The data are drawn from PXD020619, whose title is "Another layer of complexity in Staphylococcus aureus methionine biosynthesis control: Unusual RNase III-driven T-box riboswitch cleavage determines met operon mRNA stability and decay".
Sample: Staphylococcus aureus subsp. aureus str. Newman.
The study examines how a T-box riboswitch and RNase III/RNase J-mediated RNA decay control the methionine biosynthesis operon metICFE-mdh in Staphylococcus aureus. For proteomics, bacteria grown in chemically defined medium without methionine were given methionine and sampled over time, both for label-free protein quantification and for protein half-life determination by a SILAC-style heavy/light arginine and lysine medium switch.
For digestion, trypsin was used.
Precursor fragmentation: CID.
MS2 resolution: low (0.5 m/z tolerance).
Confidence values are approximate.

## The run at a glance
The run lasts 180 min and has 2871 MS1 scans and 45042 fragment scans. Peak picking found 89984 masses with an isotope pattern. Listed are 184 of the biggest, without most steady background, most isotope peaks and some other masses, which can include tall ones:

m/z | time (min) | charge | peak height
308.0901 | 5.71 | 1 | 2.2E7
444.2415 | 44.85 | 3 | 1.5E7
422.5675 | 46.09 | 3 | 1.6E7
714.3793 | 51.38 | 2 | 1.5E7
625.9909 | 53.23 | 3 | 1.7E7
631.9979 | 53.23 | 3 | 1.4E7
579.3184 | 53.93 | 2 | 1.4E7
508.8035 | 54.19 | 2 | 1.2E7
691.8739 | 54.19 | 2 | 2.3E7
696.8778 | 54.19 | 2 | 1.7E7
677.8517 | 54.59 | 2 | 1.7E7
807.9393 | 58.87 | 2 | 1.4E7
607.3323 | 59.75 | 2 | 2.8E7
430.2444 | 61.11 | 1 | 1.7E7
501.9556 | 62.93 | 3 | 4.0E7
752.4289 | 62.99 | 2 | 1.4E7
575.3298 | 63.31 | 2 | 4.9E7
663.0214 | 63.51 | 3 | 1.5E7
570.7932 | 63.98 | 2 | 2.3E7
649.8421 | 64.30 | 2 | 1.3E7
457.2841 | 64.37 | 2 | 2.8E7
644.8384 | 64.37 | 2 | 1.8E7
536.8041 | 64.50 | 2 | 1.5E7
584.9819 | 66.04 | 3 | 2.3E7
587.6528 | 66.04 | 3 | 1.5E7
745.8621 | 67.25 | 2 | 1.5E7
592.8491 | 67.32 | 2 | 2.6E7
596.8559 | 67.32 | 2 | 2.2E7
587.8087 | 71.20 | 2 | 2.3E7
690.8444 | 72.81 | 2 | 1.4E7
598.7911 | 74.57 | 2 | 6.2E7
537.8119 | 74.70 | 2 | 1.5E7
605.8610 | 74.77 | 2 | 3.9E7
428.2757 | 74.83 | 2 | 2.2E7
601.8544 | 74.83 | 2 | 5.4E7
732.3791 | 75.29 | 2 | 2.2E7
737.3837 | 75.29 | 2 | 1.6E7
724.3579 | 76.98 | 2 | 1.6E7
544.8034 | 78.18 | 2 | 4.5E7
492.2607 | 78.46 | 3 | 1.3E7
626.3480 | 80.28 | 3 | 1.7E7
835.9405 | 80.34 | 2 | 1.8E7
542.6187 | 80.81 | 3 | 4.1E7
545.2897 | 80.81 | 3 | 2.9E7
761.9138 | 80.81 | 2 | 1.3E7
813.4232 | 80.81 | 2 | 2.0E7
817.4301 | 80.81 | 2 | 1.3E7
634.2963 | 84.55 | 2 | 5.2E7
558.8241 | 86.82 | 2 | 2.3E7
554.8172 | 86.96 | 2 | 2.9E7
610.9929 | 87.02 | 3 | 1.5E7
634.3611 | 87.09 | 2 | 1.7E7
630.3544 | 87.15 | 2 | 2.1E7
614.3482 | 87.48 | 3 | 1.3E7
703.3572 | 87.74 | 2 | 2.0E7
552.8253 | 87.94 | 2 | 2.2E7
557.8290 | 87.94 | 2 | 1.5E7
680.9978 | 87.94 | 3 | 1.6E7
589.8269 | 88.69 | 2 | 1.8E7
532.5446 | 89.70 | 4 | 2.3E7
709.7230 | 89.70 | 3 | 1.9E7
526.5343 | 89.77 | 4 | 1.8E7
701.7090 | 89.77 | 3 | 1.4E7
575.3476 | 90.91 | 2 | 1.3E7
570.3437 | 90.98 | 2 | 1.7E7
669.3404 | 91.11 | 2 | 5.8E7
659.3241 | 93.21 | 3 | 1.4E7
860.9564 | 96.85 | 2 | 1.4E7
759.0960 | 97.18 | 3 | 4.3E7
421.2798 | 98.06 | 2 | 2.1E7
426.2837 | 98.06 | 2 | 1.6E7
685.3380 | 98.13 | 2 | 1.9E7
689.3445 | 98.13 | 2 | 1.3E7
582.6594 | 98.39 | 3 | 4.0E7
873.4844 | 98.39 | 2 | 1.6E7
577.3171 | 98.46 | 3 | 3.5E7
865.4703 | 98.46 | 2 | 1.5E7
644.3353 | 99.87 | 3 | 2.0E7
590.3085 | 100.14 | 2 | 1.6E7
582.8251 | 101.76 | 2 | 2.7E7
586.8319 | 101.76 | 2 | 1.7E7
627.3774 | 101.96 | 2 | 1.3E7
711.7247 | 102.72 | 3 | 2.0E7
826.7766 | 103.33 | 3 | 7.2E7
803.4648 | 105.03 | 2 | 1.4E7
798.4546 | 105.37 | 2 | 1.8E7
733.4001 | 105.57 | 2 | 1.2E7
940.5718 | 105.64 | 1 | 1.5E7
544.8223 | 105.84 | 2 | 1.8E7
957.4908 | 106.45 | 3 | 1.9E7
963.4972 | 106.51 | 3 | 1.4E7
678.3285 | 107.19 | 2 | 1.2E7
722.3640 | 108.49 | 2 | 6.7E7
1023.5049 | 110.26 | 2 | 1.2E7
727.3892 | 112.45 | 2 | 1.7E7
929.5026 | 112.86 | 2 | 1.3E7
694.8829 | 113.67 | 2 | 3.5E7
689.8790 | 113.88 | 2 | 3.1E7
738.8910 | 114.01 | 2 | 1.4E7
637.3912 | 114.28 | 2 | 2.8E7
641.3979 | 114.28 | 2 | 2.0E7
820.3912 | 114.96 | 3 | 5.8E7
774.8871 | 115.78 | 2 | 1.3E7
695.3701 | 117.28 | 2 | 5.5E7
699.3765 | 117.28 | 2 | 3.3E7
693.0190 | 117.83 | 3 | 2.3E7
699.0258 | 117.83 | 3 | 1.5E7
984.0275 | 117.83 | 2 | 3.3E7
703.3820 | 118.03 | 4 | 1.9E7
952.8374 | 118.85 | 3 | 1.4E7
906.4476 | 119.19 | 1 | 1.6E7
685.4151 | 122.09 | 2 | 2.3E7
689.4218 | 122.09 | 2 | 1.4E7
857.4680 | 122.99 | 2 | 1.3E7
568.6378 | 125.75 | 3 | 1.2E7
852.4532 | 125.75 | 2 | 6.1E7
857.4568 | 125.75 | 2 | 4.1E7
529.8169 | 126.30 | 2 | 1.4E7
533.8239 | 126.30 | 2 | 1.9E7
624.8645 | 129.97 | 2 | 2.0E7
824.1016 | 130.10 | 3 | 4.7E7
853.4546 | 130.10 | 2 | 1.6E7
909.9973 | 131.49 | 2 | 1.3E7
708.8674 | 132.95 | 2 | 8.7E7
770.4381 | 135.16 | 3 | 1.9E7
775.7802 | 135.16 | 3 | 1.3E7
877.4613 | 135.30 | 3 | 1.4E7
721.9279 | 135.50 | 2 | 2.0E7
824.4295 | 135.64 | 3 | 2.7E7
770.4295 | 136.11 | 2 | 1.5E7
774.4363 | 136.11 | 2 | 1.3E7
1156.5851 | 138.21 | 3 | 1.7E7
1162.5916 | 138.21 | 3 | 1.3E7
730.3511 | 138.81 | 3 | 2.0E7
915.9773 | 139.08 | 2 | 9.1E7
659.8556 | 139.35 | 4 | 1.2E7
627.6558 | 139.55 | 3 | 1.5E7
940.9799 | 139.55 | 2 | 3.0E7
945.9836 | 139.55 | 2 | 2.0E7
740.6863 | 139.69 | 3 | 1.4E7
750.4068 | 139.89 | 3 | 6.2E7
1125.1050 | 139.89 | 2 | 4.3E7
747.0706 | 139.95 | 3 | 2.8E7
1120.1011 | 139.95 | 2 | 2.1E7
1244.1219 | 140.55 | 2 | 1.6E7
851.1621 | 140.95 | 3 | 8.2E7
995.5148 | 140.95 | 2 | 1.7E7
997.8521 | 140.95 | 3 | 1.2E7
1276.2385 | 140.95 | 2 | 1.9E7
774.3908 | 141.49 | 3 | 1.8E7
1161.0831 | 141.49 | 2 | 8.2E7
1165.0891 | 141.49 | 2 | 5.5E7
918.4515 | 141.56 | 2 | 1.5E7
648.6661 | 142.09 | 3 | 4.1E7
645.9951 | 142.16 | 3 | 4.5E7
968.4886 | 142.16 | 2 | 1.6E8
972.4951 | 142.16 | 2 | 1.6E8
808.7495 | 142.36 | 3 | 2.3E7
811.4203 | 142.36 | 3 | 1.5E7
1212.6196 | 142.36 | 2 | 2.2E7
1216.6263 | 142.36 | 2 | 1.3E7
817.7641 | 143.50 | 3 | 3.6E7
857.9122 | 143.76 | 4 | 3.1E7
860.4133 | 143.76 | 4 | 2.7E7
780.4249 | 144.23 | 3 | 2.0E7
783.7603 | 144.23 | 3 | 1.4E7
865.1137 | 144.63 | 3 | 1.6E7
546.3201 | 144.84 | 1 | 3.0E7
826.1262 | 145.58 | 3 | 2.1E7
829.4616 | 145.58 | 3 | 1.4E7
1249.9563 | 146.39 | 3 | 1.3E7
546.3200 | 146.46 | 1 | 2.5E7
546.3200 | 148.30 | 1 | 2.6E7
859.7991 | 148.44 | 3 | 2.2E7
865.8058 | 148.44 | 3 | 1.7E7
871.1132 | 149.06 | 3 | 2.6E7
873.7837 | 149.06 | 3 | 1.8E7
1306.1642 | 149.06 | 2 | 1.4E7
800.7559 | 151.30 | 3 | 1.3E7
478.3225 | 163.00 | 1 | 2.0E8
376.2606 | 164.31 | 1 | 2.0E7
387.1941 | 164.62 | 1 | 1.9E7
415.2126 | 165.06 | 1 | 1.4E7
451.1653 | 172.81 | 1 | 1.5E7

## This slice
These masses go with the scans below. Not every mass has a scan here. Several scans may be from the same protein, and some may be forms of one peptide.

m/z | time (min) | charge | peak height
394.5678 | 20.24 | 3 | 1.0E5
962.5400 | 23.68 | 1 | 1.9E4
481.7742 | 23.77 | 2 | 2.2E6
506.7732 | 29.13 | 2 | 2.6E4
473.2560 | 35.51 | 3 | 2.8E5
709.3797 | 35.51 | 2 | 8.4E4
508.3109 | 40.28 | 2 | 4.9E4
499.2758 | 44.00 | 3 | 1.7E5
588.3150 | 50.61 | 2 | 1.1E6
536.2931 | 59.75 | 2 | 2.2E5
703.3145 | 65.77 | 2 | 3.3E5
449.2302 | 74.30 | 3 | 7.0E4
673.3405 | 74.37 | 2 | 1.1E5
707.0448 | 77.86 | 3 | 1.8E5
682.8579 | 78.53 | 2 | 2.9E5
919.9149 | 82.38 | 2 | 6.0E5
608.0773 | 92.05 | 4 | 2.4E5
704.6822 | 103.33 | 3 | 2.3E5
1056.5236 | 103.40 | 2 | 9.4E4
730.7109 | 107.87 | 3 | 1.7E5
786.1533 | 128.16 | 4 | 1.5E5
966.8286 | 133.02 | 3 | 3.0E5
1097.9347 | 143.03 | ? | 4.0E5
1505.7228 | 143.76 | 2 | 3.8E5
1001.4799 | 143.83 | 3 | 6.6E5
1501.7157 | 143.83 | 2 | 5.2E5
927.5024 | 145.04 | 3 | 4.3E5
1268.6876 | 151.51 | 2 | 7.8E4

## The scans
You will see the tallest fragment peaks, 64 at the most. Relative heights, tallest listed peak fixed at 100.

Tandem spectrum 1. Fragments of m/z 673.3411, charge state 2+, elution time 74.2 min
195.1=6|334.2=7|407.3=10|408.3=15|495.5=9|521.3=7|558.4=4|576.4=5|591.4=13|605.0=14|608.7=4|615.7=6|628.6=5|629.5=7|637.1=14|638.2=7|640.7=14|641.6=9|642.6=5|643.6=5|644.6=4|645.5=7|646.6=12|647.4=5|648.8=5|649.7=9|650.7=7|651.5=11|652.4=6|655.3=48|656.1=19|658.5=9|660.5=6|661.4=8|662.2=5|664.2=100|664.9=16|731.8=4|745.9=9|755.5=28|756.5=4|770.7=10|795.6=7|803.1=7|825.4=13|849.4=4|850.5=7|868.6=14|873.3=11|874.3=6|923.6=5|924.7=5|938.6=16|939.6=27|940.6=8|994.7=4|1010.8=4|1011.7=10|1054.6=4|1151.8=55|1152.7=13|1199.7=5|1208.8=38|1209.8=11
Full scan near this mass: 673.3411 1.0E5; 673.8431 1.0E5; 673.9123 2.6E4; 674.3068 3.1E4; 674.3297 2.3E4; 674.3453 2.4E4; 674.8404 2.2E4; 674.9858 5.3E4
Suggested sequence: HGPDALSFISSSK, 0.99
Protein: a variant or close relative of Putative formate dehydrogenase SAV2309 (SAV2309, Q931G2)
Matched peaks: 664.2 precursor-H2O++ | 1151.8 y11 | 1208.8 y12 | 755.5 y7 | 939.6 y9 | 938.6 b9 | 408.3 y4 | 605.0 y12++ | 868.6 y8 | 1152.7 y11 isotope | 591.4 b6 | 825.4 b8 | 1209.8 y12 isotope | 651.5 y6-NH3 | 407.3 b4 | 940.6 y9 isotope | 850.5 y8-H2O | 521.3 y5 | 652.4 y6-NH3 isotope | 660.5 b7-H2O | 195.1 b2 | 1199.7 b12 | 576.4 y11++ | 756.5 y7 isotope | 1054.6 y10

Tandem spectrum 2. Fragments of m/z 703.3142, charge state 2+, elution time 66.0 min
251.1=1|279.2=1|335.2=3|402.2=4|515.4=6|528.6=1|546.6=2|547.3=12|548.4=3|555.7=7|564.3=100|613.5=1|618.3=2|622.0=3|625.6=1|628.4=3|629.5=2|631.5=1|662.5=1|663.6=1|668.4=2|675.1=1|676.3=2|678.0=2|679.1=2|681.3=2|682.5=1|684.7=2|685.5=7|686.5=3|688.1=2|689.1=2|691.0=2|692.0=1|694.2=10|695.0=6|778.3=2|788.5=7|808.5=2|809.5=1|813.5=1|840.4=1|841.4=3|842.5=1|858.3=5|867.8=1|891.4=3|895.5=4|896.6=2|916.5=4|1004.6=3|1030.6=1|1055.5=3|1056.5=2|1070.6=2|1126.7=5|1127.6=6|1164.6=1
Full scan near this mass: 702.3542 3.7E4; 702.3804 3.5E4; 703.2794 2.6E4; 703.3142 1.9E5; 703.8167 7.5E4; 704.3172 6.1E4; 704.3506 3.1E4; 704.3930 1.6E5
Suggested sequence: YDPNQC[Carbamidomethyl]ILC[Carbamidomethyl]GR[Label:13C(6)15N(4)], 0.99
Protein: Putative formate dehydrogenase SAV2309 (SAV2309, Q931G2) (or a close relative)
Matched peaks: 564.3 y9++ | 694.2 precursor-H2O++ | 788.5 y6 | 515.4 y4 | 1127.6 y9 | 402.2 y3 | 916.5 y7 | 1004.6 b8 | 628.4 y5 | 891.4 b7 | 622.0 y10++ | 618.3 b5 | 778.3 b6 | 629.5 y5 isotope | 1164.6 b9

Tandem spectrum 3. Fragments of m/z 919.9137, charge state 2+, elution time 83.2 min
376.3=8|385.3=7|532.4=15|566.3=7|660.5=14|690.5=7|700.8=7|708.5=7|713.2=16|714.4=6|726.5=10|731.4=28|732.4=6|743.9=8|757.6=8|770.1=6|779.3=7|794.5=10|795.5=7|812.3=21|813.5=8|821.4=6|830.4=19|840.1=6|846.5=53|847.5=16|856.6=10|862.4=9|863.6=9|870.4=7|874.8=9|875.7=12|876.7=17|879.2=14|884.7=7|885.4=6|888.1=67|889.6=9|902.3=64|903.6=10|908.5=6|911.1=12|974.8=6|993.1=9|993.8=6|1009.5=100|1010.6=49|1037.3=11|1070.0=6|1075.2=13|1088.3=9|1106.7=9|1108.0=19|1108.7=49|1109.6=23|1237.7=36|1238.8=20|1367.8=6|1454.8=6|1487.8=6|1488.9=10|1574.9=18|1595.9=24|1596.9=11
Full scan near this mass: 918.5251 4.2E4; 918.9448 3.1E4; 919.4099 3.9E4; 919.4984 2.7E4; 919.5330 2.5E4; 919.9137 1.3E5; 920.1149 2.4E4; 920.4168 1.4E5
Suggested sequence: TYSSYEVYDAQFTEK[Label:13C(6)15N(2)], 0.99
Protein: Putative universal stress protein SAV1710 (SAV1710, Q99TF3)
Matched peaks: 1009.5 y8 | 846.5 y7 | 1108.7 y9 | 1010.6 y8 isotope | 1237.7 y10 | 731.4 b6 or y6 | 1109.6 y9 isotope | 1238.8 y10 isotope | 830.4 b7 | 1574.9 y13 | 847.5 y7 isotope | 713.2 b6-H2O | 532.4 y4 | 660.5 y5 | 911.1 precursor-H2O++ | 385.3 y3 | 1454.8 b12 | 1487.8 y12 | 993.8 b8

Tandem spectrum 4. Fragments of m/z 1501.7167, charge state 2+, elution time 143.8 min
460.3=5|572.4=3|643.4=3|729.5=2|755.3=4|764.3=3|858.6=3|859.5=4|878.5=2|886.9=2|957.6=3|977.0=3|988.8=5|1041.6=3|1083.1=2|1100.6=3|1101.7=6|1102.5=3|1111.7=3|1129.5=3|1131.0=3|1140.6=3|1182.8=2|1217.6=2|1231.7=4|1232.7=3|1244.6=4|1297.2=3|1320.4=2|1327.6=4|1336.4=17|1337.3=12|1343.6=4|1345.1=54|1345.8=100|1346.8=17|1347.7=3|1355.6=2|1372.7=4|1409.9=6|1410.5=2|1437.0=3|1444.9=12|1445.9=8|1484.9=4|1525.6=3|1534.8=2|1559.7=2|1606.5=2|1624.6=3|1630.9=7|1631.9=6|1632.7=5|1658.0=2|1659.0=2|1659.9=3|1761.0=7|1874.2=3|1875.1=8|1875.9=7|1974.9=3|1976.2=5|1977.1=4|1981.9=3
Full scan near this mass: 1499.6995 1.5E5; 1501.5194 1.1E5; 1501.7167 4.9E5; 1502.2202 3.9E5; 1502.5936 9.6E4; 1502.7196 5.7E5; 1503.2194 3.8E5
Suggested sequence: NAEPGVGFNAATNEWVNMLEEGIVDPTK, 0.90
Protein: Chaperonin GroEL (groEL, A6QIM7)
Matched peaks: 1345.8 y12 | 1345.1 y25++ | 1346.8 y12 isotope | 1444.9 y13 or y27++ | 1630.9 y14 | 1631.9 y14 isotope | 1101.7 a12 | 460.3 y4 | 755.3 b8-NH3 | 1231.7 y11 | 1372.7 b14 | 957.6 b10 | 1129.5 b12 | 1100.6 y10 | 1111.7 b12-H2O | 1974.9 y17 | 1232.7 y11 isotope | 1355.6 b14-NH3 | 729.5 y7

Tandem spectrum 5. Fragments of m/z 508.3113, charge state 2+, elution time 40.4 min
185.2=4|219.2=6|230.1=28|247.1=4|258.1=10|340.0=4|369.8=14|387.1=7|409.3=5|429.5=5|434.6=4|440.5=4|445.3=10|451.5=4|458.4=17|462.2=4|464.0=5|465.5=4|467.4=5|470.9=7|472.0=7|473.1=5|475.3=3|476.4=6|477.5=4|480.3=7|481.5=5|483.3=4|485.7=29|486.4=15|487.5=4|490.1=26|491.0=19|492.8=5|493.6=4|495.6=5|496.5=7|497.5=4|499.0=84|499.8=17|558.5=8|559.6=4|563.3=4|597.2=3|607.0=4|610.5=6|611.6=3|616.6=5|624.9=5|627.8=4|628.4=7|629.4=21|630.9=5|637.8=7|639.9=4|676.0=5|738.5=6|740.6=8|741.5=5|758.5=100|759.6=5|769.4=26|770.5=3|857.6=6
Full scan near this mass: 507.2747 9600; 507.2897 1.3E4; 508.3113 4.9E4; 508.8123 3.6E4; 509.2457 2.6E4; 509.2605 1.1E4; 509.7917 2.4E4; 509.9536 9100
Suggested sequence: [Carbamidomethyl]-TVEALGLKK, 0.85; else something unlisted, 0.15
Protein: Large ribosomal subunit protein uL30 (rpmD, A6QJ74)
Matched peaks: 758.5 y7 | 499.0 precursor-H2O++ | 230.1 a2 | 629.4 y6 | 458.4 b4 | 258.1 b2 | 445.3 y4 | 558.5 y5 | 387.1 b3 | 628.4 b6 | 857.6 y8 | 759.6 y7 isotope | 559.6 y5 isotope

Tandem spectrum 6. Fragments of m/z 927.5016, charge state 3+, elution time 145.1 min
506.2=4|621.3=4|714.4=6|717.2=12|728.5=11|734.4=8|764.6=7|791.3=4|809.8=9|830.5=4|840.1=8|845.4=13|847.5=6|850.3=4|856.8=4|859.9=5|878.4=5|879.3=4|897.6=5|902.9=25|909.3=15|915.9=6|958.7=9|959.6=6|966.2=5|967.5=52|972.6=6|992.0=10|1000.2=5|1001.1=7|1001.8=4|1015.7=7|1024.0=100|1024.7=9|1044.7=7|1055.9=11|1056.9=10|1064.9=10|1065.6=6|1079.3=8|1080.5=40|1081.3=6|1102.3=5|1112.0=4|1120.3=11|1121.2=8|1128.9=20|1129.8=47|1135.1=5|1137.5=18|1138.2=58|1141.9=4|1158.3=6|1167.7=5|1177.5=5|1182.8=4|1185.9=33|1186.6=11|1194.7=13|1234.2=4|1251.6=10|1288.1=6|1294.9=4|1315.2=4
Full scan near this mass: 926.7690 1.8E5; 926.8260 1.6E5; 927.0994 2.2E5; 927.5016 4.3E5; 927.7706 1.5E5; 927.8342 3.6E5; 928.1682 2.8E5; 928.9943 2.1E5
Suggested sequence: YDNLDIIEDAYGINLR[Label:13C(6)15N(4)]PLLTLAEK[Label:13C(6)15N(2)], 0.90
Protein: Fructose-1,6-bisphosphatase class 3 (fbp, A6QK04)
Matched peaks: 1024.0 y18++ | 1138.2 y20++ | 967.5 y17++ | 1080.5 y19++ | 1185.9 y21-H2O++ | 902.9 y16++ | 1194.7 y21++ | 845.4 y15++ | 717.2 b6-NH3 | 728.5 y13++ | 1251.6 y22++ | 958.7 y17-H2O++ | 809.8 y14++ | 734.4 b6 | 847.5 b7 | 621.3 b5 | 830.5 b7-NH3 | 506.2 b4

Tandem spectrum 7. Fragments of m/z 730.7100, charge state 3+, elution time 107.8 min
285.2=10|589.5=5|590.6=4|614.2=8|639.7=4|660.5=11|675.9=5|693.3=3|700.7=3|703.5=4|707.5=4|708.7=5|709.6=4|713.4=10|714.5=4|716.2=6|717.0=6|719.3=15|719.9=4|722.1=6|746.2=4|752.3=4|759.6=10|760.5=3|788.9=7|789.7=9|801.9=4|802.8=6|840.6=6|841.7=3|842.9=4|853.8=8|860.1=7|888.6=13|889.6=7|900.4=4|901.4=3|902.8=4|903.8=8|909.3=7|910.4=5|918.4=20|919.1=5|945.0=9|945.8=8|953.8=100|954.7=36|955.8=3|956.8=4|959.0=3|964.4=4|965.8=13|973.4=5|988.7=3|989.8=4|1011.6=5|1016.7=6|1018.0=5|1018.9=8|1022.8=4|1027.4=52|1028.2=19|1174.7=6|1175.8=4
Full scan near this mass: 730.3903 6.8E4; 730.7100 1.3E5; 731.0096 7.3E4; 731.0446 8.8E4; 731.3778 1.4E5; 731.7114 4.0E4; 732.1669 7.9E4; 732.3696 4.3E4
Suggested sequence: HFAEELLNGYKEVATNAGVK, 0.99
Protein: Putative universal stress protein SAV1710 (SAV1710, Q99TF3)
Matched peaks: 953.8 y18++ | 1027.4 y19++ | 918.4 y17++ | 888.6 y9 | 660.5 y7 | 285.2 b2 | 759.6 y8 | 945.0 b17++ or y18-H2O++ | 853.8 y16++ | 889.6 y9 isotope | 1016.7 y10 | 840.6 b7 | 1174.7 b10 | 589.5 y6 | 1011.6 b9 | 1175.8 b10 isotope | 1022.8 b19++ | 760.5 y8 isotope | 841.7 b7 isotope

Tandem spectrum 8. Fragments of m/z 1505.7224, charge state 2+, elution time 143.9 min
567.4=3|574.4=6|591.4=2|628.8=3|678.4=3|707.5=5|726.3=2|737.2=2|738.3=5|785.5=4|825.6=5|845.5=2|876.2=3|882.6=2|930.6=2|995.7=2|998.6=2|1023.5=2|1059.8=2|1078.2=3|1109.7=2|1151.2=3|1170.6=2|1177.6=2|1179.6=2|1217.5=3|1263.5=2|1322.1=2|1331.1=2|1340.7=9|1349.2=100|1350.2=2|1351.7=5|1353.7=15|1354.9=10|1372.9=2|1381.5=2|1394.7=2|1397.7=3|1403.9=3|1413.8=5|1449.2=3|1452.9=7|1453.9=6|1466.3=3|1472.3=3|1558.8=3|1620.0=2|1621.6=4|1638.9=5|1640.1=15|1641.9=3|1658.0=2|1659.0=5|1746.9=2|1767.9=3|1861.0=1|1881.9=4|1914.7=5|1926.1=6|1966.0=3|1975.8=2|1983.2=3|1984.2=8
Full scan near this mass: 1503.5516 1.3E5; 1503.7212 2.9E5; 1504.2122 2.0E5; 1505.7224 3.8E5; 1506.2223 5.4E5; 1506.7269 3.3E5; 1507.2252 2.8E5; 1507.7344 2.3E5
Compared with scan 4, the neutral mass is about 8.01 Da heavier. The peaks in common include scan 4's b14. Moved by the same mass: scan 4's y12 to 1353.7, y14 to 1638.9, y17 to 1983.2.
Suggested sequence: NAEPGVGFNAATNEWVNMLEEGIVDPTK[Label:13C(6)15N(2)], 0.90
Protein: Chaperonin GroEL (groEL, A6QIM7)
Matched peaks: 1353.7 y12 | 1640.1 b16-H2O | 1354.9 y12 isotope | 1452.9 y13 | 1453.9 y13 isotope | 1638.9 y14 | 1881.9 y16 | 1558.8 b15 | 1983.2 y17 | 1966.0 y17-NH3 | 567.4 y5 | 1767.9 y15 | 995.7 y9 | 1658.0 b16 | 1372.9 b14

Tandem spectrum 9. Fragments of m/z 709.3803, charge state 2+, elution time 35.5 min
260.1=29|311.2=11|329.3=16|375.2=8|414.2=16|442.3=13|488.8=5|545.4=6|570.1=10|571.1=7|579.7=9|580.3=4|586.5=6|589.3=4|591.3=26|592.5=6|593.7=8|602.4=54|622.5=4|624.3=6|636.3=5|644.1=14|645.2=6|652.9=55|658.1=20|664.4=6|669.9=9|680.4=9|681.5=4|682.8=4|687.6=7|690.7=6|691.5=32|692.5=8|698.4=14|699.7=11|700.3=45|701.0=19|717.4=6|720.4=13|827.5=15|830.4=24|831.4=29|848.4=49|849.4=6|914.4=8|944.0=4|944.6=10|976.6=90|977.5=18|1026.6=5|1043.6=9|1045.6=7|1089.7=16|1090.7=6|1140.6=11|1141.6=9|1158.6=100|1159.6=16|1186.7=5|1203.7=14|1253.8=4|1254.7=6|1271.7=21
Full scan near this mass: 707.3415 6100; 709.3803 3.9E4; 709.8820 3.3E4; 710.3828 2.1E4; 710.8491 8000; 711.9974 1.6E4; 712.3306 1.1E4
Suggested sequence: ITNIKQESEDIK, 0.99
Protein: nitric oxide dioxygenase (NWMN_0175, A0A0H3K6G1)
Matched peaks: 1158.6 b10 | 976.6 y8 | 652.9 y11++ | 602.4 y10++ | 848.4 y7 | 700.3 precursor-H2O++ | 260.1 y2 | 831.4 y7-NH3 | 591.3 y5 | 830.4 y7-H2O | 1271.7 b11 | 977.5 y8 isotope | 329.3 b3 | 414.2 b7++ or a4 | 1159.6 b10 isotope | 1089.7 y9 | 827.5 b7 | 1203.7 y10 | 698.4 b6 | 442.3 b4 | 720.4 y6 | 311.2 b3-H2O | 1140.6 b10-H2O | 1141.6 b10-H2O isotope | 680.4 b6-H2O | 1043.6 b9 | 375.2 y3 | 914.4 b8 | 545.4 y9++ | 849.4 y7 isotope | 592.5 y5 isotope | 1090.7 y9 isotope | 1254.7 b11-NH3 | 488.8 y8++ | 1186.7 y10-NH3 | 1026.6 b9-NH3 | 1253.8 b11-H2O

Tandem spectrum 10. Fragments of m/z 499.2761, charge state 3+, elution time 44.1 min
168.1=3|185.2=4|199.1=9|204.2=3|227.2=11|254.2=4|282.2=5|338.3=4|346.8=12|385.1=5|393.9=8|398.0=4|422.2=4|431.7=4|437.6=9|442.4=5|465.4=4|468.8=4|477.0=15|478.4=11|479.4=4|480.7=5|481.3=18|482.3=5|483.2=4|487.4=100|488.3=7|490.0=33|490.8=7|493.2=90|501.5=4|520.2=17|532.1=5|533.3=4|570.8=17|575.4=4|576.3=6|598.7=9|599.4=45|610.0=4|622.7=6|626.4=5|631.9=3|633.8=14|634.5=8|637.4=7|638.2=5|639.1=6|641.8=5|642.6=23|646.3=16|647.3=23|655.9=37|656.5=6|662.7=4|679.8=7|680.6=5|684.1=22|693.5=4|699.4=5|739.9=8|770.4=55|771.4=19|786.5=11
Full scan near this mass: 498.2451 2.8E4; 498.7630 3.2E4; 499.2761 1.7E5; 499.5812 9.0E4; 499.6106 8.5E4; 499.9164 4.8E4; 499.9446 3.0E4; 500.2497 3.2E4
Suggested sequence: QGIGTSR[Label:13C(6)15N(4)]PIVYER[Label:13C(6)15N(4)], 0.99
Protein: Staphostatin B (sspC, Q99V47)
Matched peaks: 493.2 precursor-H2O+++ | 599.4 y10++ | 655.9 y11++ | 520.2 y8++ | 570.8 y9++ | 477.0 y7++ or y3 | 346.8 b7-H2O++ | 786.5 y6 | 437.6 y11+++ | 576.3 y4 | 282.2 b3-NH3 | 185.2 y1

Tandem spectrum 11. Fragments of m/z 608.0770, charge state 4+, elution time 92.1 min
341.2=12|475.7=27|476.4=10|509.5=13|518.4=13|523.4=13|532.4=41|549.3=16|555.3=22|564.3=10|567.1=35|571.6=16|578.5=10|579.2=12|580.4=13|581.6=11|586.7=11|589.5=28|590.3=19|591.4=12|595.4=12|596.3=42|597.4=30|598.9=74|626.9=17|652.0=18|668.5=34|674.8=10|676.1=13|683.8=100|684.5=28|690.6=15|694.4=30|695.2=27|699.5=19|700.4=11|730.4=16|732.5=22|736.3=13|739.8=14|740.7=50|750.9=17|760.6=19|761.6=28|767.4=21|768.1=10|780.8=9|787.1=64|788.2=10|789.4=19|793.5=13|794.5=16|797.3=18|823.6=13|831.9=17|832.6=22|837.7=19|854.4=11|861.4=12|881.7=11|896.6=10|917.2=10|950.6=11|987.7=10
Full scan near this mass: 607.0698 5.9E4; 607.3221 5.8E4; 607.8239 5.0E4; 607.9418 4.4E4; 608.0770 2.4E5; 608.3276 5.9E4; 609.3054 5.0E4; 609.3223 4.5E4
Suggested sequence: SK[Label:13C(6)15N(2)]HFAEELLNGYK[Label:13C(6)15N(2)]EVATNAGVK[Label:13C(6)15N(2)], 0.99
Protein: Putative universal stress protein SAV1710 (SAV1710, Q99TF3)
Matched peaks: 683.8 y13++ or b18+++ | 740.7 y14++ | 532.4 b9++ | 668.5 y7 | 589.5 b10++ or y11-H2O++ | 767.4 y8 or b13++ | 699.5 b12++ | 797.3 y15++ | 626.9 y12++ | 881.7 b15++ | 950.6 b8 | 917.2 b16++ or y17-H2O++ | 896.6 y9

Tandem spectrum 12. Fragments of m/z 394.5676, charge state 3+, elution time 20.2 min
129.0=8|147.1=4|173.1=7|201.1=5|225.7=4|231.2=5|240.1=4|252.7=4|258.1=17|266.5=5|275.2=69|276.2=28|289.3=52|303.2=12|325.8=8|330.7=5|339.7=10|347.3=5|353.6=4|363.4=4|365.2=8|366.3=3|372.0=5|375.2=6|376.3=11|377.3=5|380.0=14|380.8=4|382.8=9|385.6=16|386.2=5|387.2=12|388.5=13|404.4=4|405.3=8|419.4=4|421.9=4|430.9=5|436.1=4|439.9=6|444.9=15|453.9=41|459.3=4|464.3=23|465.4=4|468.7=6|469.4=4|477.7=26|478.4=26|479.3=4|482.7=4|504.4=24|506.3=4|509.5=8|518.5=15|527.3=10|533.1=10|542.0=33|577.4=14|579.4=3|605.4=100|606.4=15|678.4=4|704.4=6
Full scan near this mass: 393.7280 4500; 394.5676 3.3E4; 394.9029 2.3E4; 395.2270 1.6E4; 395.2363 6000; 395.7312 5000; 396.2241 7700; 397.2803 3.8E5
Suggested sequence: VKHLVTVEEK, 0.99
Protein: Large ribosomal subunit protein uL30 (rpmD, A6QJ74)
Matched peaks: 605.4 y5 | 289.3 b5++ | 453.9 b8++ | 542.0 y9++ | 276.2 y2 | 477.7 y8++ | 478.4 b4 | 504.4 y4 | 258.1 y2-H2O | 606.4 y5 isotope | 444.9 b8-H2O++ | 518.5 b9++ | 577.4 b5 | 387.2 y3-H2O | 303.2 y5++ or b8+++ | 533.1 y9-H2O++ | 339.7 b6++ | 405.3 y3 | 704.4 y6 | 347.3 b3-H2O | 147.1 y1 | 479.3 b4 isotope | 678.4 b6

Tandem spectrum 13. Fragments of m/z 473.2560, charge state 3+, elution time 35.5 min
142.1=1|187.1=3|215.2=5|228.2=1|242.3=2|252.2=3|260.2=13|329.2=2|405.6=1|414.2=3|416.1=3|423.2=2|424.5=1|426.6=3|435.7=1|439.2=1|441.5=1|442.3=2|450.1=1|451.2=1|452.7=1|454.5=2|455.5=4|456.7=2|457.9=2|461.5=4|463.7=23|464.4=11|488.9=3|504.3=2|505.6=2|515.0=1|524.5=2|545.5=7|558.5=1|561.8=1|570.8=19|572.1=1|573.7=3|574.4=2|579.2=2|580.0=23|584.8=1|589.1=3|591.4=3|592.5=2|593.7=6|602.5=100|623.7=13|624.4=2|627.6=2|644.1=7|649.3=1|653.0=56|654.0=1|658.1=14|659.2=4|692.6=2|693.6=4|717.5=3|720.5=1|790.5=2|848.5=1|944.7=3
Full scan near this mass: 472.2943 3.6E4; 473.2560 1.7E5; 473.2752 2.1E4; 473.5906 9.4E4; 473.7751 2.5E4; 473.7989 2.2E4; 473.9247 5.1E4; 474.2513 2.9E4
Same neutral mass as scan 9, in a different charge state and at about the same time. Shared peaks include that scan's b4, y2, y5, y8++, y9++, y10++ and y11++.
Suggested sequence: ITNIKQESEDIK, 0.99
Protein: nitric oxide dioxygenase (NWMN_0175, A0A0H3K6G1)
Matched peaks: 602.5 y10++ | 653.0 y11++ | 580.0 b10++ | 570.8 b10-H2O++ | 260.2 y2 | 545.5 y9++ | 215.2 b2 | 591.4 y5 | 187.1 a2 | 488.9 y8++ | 442.3 b4 | 574.4 y5-NH3 | 457.9 b8++ | 592.5 y5 isotope

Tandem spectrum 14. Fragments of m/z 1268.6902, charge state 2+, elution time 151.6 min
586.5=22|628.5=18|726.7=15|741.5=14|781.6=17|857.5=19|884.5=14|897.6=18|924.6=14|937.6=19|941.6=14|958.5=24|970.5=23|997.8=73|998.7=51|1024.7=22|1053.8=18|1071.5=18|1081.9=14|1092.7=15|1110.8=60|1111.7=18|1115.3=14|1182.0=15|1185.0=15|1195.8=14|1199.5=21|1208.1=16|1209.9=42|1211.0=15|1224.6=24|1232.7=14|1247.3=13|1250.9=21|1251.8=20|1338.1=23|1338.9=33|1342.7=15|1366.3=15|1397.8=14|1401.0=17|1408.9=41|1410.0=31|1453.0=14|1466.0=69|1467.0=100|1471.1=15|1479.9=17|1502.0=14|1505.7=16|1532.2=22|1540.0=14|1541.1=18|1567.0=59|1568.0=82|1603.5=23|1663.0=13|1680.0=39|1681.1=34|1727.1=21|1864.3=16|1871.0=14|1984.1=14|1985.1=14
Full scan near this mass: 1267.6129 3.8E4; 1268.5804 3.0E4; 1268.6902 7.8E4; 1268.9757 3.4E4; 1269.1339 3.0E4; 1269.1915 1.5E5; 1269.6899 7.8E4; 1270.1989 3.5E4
Suggested sequence: AMLEDLAILTGAQVITDDLGLDLK[Label:13C(6)15N(2)], 0.99
Protein: Chaperonin GroEL (groEL, A6QIM7)
Matched peaks: 997.8 y9 | 1466.0 y14 | 1110.8 y10 | 1567.0 y15 | 998.7 y9 isotope | 1209.9 y11 | 1408.9 y13 | 1680.0 y16 | 1681.1 y16 isotope | 1410.0 y13 isotope | 970.5 b9 | 1338.1 y12 | 857.5 b8 | 1071.5 b10 | 1111.7 y10 isotope | 1053.8 b10-H2O | 781.6 y7 | 1864.3 y18 | 726.7 b7-H2O | 1211.0 y11 isotope | 1092.7 y10-H2O | 1540.0 b15 | 1871.0 b18 | 1985.1 b19 isotope | 1984.1 b19 | 1663.0 y16-NH3

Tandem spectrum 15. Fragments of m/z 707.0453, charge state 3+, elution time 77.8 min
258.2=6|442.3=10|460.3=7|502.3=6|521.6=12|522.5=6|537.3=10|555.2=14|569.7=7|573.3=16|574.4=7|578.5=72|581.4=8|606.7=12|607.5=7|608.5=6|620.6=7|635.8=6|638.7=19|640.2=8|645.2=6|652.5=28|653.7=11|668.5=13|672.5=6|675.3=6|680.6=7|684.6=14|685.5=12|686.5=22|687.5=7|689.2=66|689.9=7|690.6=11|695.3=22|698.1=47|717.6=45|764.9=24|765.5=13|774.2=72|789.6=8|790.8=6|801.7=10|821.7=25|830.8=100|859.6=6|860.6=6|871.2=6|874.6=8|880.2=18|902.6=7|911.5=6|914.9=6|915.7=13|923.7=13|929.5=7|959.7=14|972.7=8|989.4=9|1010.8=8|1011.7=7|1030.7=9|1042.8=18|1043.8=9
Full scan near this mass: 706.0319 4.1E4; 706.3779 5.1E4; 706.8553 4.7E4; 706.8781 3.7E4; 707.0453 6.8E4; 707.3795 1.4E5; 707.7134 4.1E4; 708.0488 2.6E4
Suggested sequence: AAMSVLIGTNTAEAHPVIASR[Label:13C(6)15N(4)], 0.99
Protein: Putative formate dehydrogenase SAV2309 (SAV2309, Q931G2) (or a close relative)
Matched peaks: 830.8 y16++ | 774.2 y15++ | 689.2 y13++ | 717.6 y14++ | 652.5 y6 | 821.7 y16-H2O++ | 686.5 b7 | 638.7 y12++ | 880.2 y17++ or b18-H2O++ | 573.3 b6 | 555.2 y5 or b6-H2O | 923.7 y18++ | 915.7 b19-H2O++ | 668.5 b7-H2O | 442.3 b5-H2O | 989.4 y19++ or y9 | 789.6 y7 | 574.4 b6 isotope | 460.3 b5 | 687.5 b7 isotope

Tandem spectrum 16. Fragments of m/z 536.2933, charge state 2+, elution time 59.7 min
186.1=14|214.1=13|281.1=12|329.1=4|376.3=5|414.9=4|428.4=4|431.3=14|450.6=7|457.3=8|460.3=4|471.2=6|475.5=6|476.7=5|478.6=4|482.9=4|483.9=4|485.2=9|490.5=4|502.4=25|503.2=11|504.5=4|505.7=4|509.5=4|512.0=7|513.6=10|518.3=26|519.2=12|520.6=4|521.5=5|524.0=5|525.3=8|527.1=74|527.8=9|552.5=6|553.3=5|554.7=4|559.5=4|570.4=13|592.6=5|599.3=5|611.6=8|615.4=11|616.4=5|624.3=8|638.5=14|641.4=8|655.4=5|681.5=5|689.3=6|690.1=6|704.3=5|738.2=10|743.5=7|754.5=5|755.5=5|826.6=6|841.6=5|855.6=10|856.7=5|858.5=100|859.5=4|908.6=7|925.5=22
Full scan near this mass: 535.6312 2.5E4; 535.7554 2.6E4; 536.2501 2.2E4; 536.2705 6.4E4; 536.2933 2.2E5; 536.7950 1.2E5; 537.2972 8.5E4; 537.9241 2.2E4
Suggested sequence: [Carbamidomethyl]-GVDQLANAVK, 0.60; else something unlisted, 0.40
Protein: Chaperonin GroEL (groEL, A6QIM7), if the peptide is right
Matched peaks: 858.5 y8 | 527.1 precursor-H2O++ | 502.4 y5 | 925.5 b9 | 431.3 y4 | 186.1 a2 | 214.1 b2 | 570.4 b5 | 615.4 y6 | 641.4 b6 | 457.3 b4 | 624.3 b6-NH3 | 743.5 y7 | 908.6 b9-NH3 | 826.6 b8 | 616.4 y6 isotope | 841.6 y8-NH3 | 755.5 b7 | 859.5 y8 isotope | 329.1 b3

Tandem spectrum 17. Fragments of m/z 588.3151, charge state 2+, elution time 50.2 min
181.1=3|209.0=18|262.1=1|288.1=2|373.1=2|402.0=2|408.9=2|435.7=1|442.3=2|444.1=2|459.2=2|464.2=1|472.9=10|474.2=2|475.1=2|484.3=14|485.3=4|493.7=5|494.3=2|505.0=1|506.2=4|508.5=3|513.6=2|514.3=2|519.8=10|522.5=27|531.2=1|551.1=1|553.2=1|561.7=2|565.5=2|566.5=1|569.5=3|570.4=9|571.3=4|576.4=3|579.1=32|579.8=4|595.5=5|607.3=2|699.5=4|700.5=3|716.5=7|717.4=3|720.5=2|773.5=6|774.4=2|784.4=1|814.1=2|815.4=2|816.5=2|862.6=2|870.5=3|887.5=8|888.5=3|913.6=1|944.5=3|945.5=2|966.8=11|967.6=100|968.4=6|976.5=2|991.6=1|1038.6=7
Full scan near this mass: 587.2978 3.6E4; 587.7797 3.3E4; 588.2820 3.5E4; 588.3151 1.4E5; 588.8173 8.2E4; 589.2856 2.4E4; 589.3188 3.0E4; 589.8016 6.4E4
Suggested sequence: HAPC[Carbamidomethyl]DVLVVR[Label:13C(6)15N(4)], 0.98
Protein: Putative universal stress protein SAV1710 (SAV1710, Q99TF3)
Matched peaks: 967.6 y8 | 579.1 precursor-H2O++ | 209.0 b2 | 484.3 y8++ | 519.8 y9++ | 1038.6 y9 | 968.4 y8 isotope | 595.5 y5 | 870.5 y7 | 181.1 a2

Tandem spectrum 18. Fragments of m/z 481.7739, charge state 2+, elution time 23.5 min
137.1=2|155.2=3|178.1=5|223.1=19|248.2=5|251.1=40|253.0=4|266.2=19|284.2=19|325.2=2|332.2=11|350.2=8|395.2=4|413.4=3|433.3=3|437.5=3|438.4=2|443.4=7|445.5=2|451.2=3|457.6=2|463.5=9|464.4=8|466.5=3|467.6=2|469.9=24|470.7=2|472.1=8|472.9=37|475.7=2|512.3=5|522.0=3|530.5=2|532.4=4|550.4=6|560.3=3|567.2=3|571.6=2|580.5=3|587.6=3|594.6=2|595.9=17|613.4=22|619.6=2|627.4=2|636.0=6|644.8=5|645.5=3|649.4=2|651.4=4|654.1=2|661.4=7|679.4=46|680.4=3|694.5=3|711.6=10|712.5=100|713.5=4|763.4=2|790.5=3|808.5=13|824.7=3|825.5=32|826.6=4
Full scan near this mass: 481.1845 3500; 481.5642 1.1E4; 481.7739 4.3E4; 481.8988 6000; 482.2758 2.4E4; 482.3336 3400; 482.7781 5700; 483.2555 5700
Suggested sequence: HLVTVEEK[Label:13C(6)15N(2)], 0.99
Protein: Large ribosomal subunit protein uL30 (rpmD, A6QJ74)
Matched peaks: 712.5 y6 | 679.4 b6 | 251.1 b2 | 472.9 precursor-H2O++ | 825.5 y7 | 613.4 y5 | 284.2 y2 | 266.2 y2-H2O | 223.1 a2 | 808.5 b7 | 332.2 b3-H2O | 350.2 b3 | 661.4 b6-H2O | 550.4 b5 | 512.3 y4 | 532.4 b5-H2O | 651.4 a6 | 713.5 y6 isotope | 826.6 y7 isotope | 680.4 b6 isotope | 790.5 b7-H2O | 451.2 b4 | 155.2 y1 | 694.5 y6-H2O | 433.3 b4-H2O | 137.1 y1-H2O

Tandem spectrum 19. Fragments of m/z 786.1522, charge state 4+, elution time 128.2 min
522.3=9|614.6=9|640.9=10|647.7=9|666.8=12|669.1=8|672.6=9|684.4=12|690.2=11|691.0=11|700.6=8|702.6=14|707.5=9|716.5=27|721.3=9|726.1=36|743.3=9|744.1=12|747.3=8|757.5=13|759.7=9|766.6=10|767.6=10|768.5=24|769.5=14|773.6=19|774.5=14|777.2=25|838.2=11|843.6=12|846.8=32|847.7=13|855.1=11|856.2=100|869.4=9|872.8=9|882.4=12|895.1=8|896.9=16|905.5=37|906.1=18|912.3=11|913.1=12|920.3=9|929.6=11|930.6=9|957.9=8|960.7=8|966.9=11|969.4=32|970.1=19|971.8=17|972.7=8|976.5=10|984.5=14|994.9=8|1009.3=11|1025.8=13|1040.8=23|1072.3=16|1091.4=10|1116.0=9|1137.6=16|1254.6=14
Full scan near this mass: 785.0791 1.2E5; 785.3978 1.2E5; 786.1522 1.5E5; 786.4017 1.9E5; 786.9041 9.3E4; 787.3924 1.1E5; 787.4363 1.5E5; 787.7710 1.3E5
Suggested sequence: DKQGYIGAEELQVFLANKPEIYIC[Carbamidomethyl]GGTK, 0.90
Protein: nitric oxide dioxygenase (NWMN_0175, A0A0H3K6G1)
Matched peaks: 856.2 y15++ | 905.5 y16++ | 726.1 y13++ | 969.4 y17++ | 846.8 b15++ | 716.5 b13++ | 1137.6 y10 | 666.8 b12++ | 1091.4 b10 | 522.3 y5 | 1116.0 b20++

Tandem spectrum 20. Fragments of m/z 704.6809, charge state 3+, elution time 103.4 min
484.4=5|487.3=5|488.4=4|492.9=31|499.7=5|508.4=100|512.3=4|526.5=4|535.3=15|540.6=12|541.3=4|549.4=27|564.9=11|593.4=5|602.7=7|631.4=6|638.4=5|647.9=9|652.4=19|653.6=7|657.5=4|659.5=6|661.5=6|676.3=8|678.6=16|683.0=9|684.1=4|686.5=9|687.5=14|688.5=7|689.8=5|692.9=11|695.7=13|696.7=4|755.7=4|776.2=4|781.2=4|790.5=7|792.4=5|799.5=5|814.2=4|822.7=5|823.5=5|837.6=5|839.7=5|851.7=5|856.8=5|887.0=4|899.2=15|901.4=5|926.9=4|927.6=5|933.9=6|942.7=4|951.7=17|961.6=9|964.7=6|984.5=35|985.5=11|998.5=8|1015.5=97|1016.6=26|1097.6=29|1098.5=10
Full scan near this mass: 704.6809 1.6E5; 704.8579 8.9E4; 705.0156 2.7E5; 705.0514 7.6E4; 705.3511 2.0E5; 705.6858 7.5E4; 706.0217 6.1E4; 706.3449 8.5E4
Suggested sequence: HTNEGIFQGLPQNFNVMR[Label:13C(6)15N(4)], 0.99
Protein: Para-aminobenzoate synthase component II (pabA, A0A0H3K6Q7)
Matched peaks: 508.4 y8++ | 1015.5 y8 | 984.5 b9 | 492.9 b9++ | 1097.6 b10 | 549.4 b10++ | 1016.6 y8 isotope | 652.4 b6 | 899.2 b16++ | 985.5 b9 isotope | 564.9 y9++ | 1098.5 b10 isotope | 676.3 y5 | 653.6 b6 isotope | 790.5 y6 | 593.4 y10++ | 799.5 b7 | 792.4 b14++ | 657.5 y11++

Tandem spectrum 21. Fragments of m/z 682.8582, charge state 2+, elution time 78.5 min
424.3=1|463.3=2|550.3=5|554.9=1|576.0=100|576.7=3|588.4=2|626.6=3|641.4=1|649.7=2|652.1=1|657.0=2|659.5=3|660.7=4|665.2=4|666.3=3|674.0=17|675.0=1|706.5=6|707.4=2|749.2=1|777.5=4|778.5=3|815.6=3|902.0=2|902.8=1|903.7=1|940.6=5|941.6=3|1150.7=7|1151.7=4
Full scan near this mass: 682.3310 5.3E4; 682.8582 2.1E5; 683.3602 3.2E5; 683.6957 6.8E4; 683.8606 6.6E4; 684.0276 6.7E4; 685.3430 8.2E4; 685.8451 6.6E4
Suggested sequence: LTPLYAGVSYDR[Label:13C(6)15N(4)], 0.99
Protein: Putative formate dehydrogenase SAV2309 (SAV2309, Q931G2) (or a close relative)
Matched peaks: 576.0 y10++ | 674.0 precursor-H2O++ | 1150.7 y10 | 706.5 y6 | 940.6 y8 | 550.3 y4 | 1151.7 y10 isotope | 777.5 y7 | 941.6 y8 isotope | 815.6 b8 | 626.6 y11++ | 659.5 b6 | 778.5 y7 isotope | 588.4 b5 | 463.3 y3 | 707.4 y6 isotope

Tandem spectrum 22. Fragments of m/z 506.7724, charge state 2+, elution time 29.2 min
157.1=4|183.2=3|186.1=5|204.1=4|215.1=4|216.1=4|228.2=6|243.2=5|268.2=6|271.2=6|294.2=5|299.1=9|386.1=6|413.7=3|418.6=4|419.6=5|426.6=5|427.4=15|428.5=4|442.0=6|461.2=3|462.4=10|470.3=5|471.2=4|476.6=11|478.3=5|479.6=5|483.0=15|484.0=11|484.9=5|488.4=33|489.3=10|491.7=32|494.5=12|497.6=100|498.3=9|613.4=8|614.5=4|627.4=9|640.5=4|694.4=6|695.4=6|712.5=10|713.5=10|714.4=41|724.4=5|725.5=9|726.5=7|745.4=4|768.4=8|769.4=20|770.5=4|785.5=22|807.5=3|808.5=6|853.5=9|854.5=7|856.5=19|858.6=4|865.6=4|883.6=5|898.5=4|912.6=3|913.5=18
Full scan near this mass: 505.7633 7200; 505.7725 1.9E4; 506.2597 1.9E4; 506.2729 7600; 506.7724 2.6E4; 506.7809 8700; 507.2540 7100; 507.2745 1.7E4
Suggested sequence: VGAASETELK[Label:13C(6)15N(2)], 0.99
Protein: Chaperonin GroEL (groEL, A6QIM7)
Matched peaks: 497.6 precursor-H2O++ | 714.4 y6 | 785.5 y7 | 856.5 y8 | 913.5 y9 | 498.3 y4 | 299.1 b4 | 627.4 y5 | 768.4 y7-NH3 | 268.2 y2 | 228.2 b3 | 271.2 a4 | 858.6 b9 | 745.4 b8 | 157.1 b2

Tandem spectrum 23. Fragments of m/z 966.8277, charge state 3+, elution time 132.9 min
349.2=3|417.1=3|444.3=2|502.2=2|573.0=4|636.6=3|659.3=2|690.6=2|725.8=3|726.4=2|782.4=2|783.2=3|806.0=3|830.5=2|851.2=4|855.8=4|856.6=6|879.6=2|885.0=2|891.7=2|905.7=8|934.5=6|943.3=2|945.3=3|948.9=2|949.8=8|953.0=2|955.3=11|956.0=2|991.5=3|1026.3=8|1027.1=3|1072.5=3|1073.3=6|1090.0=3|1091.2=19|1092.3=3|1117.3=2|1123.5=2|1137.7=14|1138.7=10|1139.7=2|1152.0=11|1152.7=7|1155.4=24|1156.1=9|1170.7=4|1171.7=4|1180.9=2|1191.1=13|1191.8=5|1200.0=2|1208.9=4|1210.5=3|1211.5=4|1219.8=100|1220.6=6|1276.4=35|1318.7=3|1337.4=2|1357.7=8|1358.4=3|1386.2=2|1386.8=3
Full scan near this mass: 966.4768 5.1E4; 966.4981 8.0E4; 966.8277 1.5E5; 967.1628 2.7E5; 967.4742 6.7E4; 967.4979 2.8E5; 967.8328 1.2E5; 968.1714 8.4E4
Suggested sequence: QGYIGAEELQVFLANKPEIYIC[Carbamidomethyl]GGTK, 0.90
Protein: nitric oxide dioxygenase (NWMN_0175, A0A0H3K6G1)
Matched peaks: 1155.4 y20++ | 1137.7 y10 | 1138.7 y10 isotope | 1357.7 y24++ | 1026.3 y18++ | 1072.5 b10-NH3 | 1318.7 b12-NH3 | 725.8 y13++ | 349.2 b3 | 502.2 b5-NH3 | 782.4 y14++ | 444.3 b4-H2O | 830.5 b8-H2O

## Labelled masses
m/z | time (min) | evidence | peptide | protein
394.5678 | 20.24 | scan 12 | VKHLVTVEEK | rpmD
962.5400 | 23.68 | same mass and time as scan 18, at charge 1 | HLVTVEEK[Label:13C(6)15N(2)] | rpmD
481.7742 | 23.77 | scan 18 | HLVTVEEK[Label:13C(6)15N(2)] | rpmD
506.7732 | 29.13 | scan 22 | VGAASETELK[Label:13C(6)15N(2)] | groEL
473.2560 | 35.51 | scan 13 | ITNIKQESEDIK | nitric oxide dioxygenase (A0A0H3K6G1)
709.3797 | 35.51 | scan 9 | ITNIKQESEDIK | nitric oxide dioxygenase (A0A0H3K6G1)
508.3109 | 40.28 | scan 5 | [Carbamidomethyl]-TVEALGLKK | rpmD
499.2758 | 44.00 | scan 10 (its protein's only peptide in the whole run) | QGIGTSR[Label:13C(6)15N(4)]PIVYER[Label:13C(6)15N(4)] | sspC (rests on one peptide)
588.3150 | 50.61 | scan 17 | HAPC[Carbamidomethyl]DVLVVR[Label:13C(6)15N(4)] | SAV1710
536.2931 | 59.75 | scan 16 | [Carbamidomethyl]-GVDQLANAVK (uncertain) | groEL, if the peptide is right
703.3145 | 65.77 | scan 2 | YDPNQC[Carbamidomethyl]ILC[Carbamidomethyl]GR[Label:13C(6)15N(4)] | SAV2309 (or a close relative)
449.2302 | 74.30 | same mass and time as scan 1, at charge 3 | HGPDALSFISSSK | a variant or close relative of SAV2309
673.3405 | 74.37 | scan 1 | HGPDALSFISSSK | a variant or close relative of SAV2309
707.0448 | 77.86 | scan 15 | AAMSVLIGTNTAEAHPVIASR[Label:13C(6)15N(4)] | SAV2309 (or a close relative)
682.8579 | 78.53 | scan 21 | LTPLYAGVSYDR[Label:13C(6)15N(4)] | SAV2309 (or a close relative)
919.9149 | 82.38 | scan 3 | TYSSYEVYDAQFTEK[Label:13C(6)15N(2)] | SAV1710
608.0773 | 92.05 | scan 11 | SK[Label:13C(6)15N(2)]HFAEELLNGYK[Label:13C(6)15N(2)]EVATNAGVK[Label:13C(6)15N(2)] | SAV1710
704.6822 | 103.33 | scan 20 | HTNEGIFQGLPQNFNVMR[Label:13C(6)15N(4)] | pabA
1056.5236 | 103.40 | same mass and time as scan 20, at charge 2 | HTNEGIFQGLPQNFNVMR[Label:13C(6)15N(4)] | pabA
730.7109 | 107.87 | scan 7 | HFAEELLNGYKEVATNAGVK | SAV1710
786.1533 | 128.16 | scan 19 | DKQGYIGAEELQVFLANKPEIYIC[Carbamidomethyl]GGTK | nitric oxide dioxygenase (A0A0H3K6G1)
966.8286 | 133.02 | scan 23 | QGYIGAEELQVFLANKPEIYIC[Carbamidomethyl]GGTK | nitric oxide dioxygenase (A0A0H3K6G1)
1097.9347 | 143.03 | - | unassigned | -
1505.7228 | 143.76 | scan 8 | NAEPGVGFNAATNEWVNMLEEGIVDPTK[Label:13C(6)15N(2)] | groEL
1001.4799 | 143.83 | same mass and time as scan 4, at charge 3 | NAEPGVGFNAATNEWVNMLEEGIVDPTK | groEL
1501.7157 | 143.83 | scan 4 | NAEPGVGFNAATNEWVNMLEEGIVDPTK | groEL
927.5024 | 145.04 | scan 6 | YDNLDIIEDAYGINLR[Label:13C(6)15N(4)]PLLTLAEK[Label:13C(6)15N(2)] | fbp
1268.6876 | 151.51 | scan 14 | AMLEDLAILTGAQVITDDLGLDLK[Label:13C(6)15N(2)] | groEL

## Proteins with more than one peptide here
- Scans 1, 2, 15 and 21: 4 peptides of Putative formate dehydrogenase SAV2309 (SAV2309, Q931G2) or of its close relatives.
- Scans 3, 7, 11 and 17: 4 peptides of Putative universal stress protein SAV1710 (SAV1710, Q99TF3). These scans cover residues 45-81 and 134-143 of its 166 residues.
- Scans 4, 8, 14 and 22: 3 peptides of Chaperonin GroEL (groEL, A6QIM7). These scans cover residues 285-308, 379-388 and 468-495 of its 538 residues. Scan 16 may belong here too.
- Scans 5, 12 and 18: 3 peptides of Large ribosomal subunit protein uL30 (rpmD, A6QJ74). These scans cover residues 22-30 and 50-59 of its 59 residues.
- Scans 9, 13, 19 and 23: 3 peptides of nitric oxide dioxygenase (NWMN_0175, A0A0H3K6G1). These scans cover residues 154-165 and 322-349 of its 381 residues.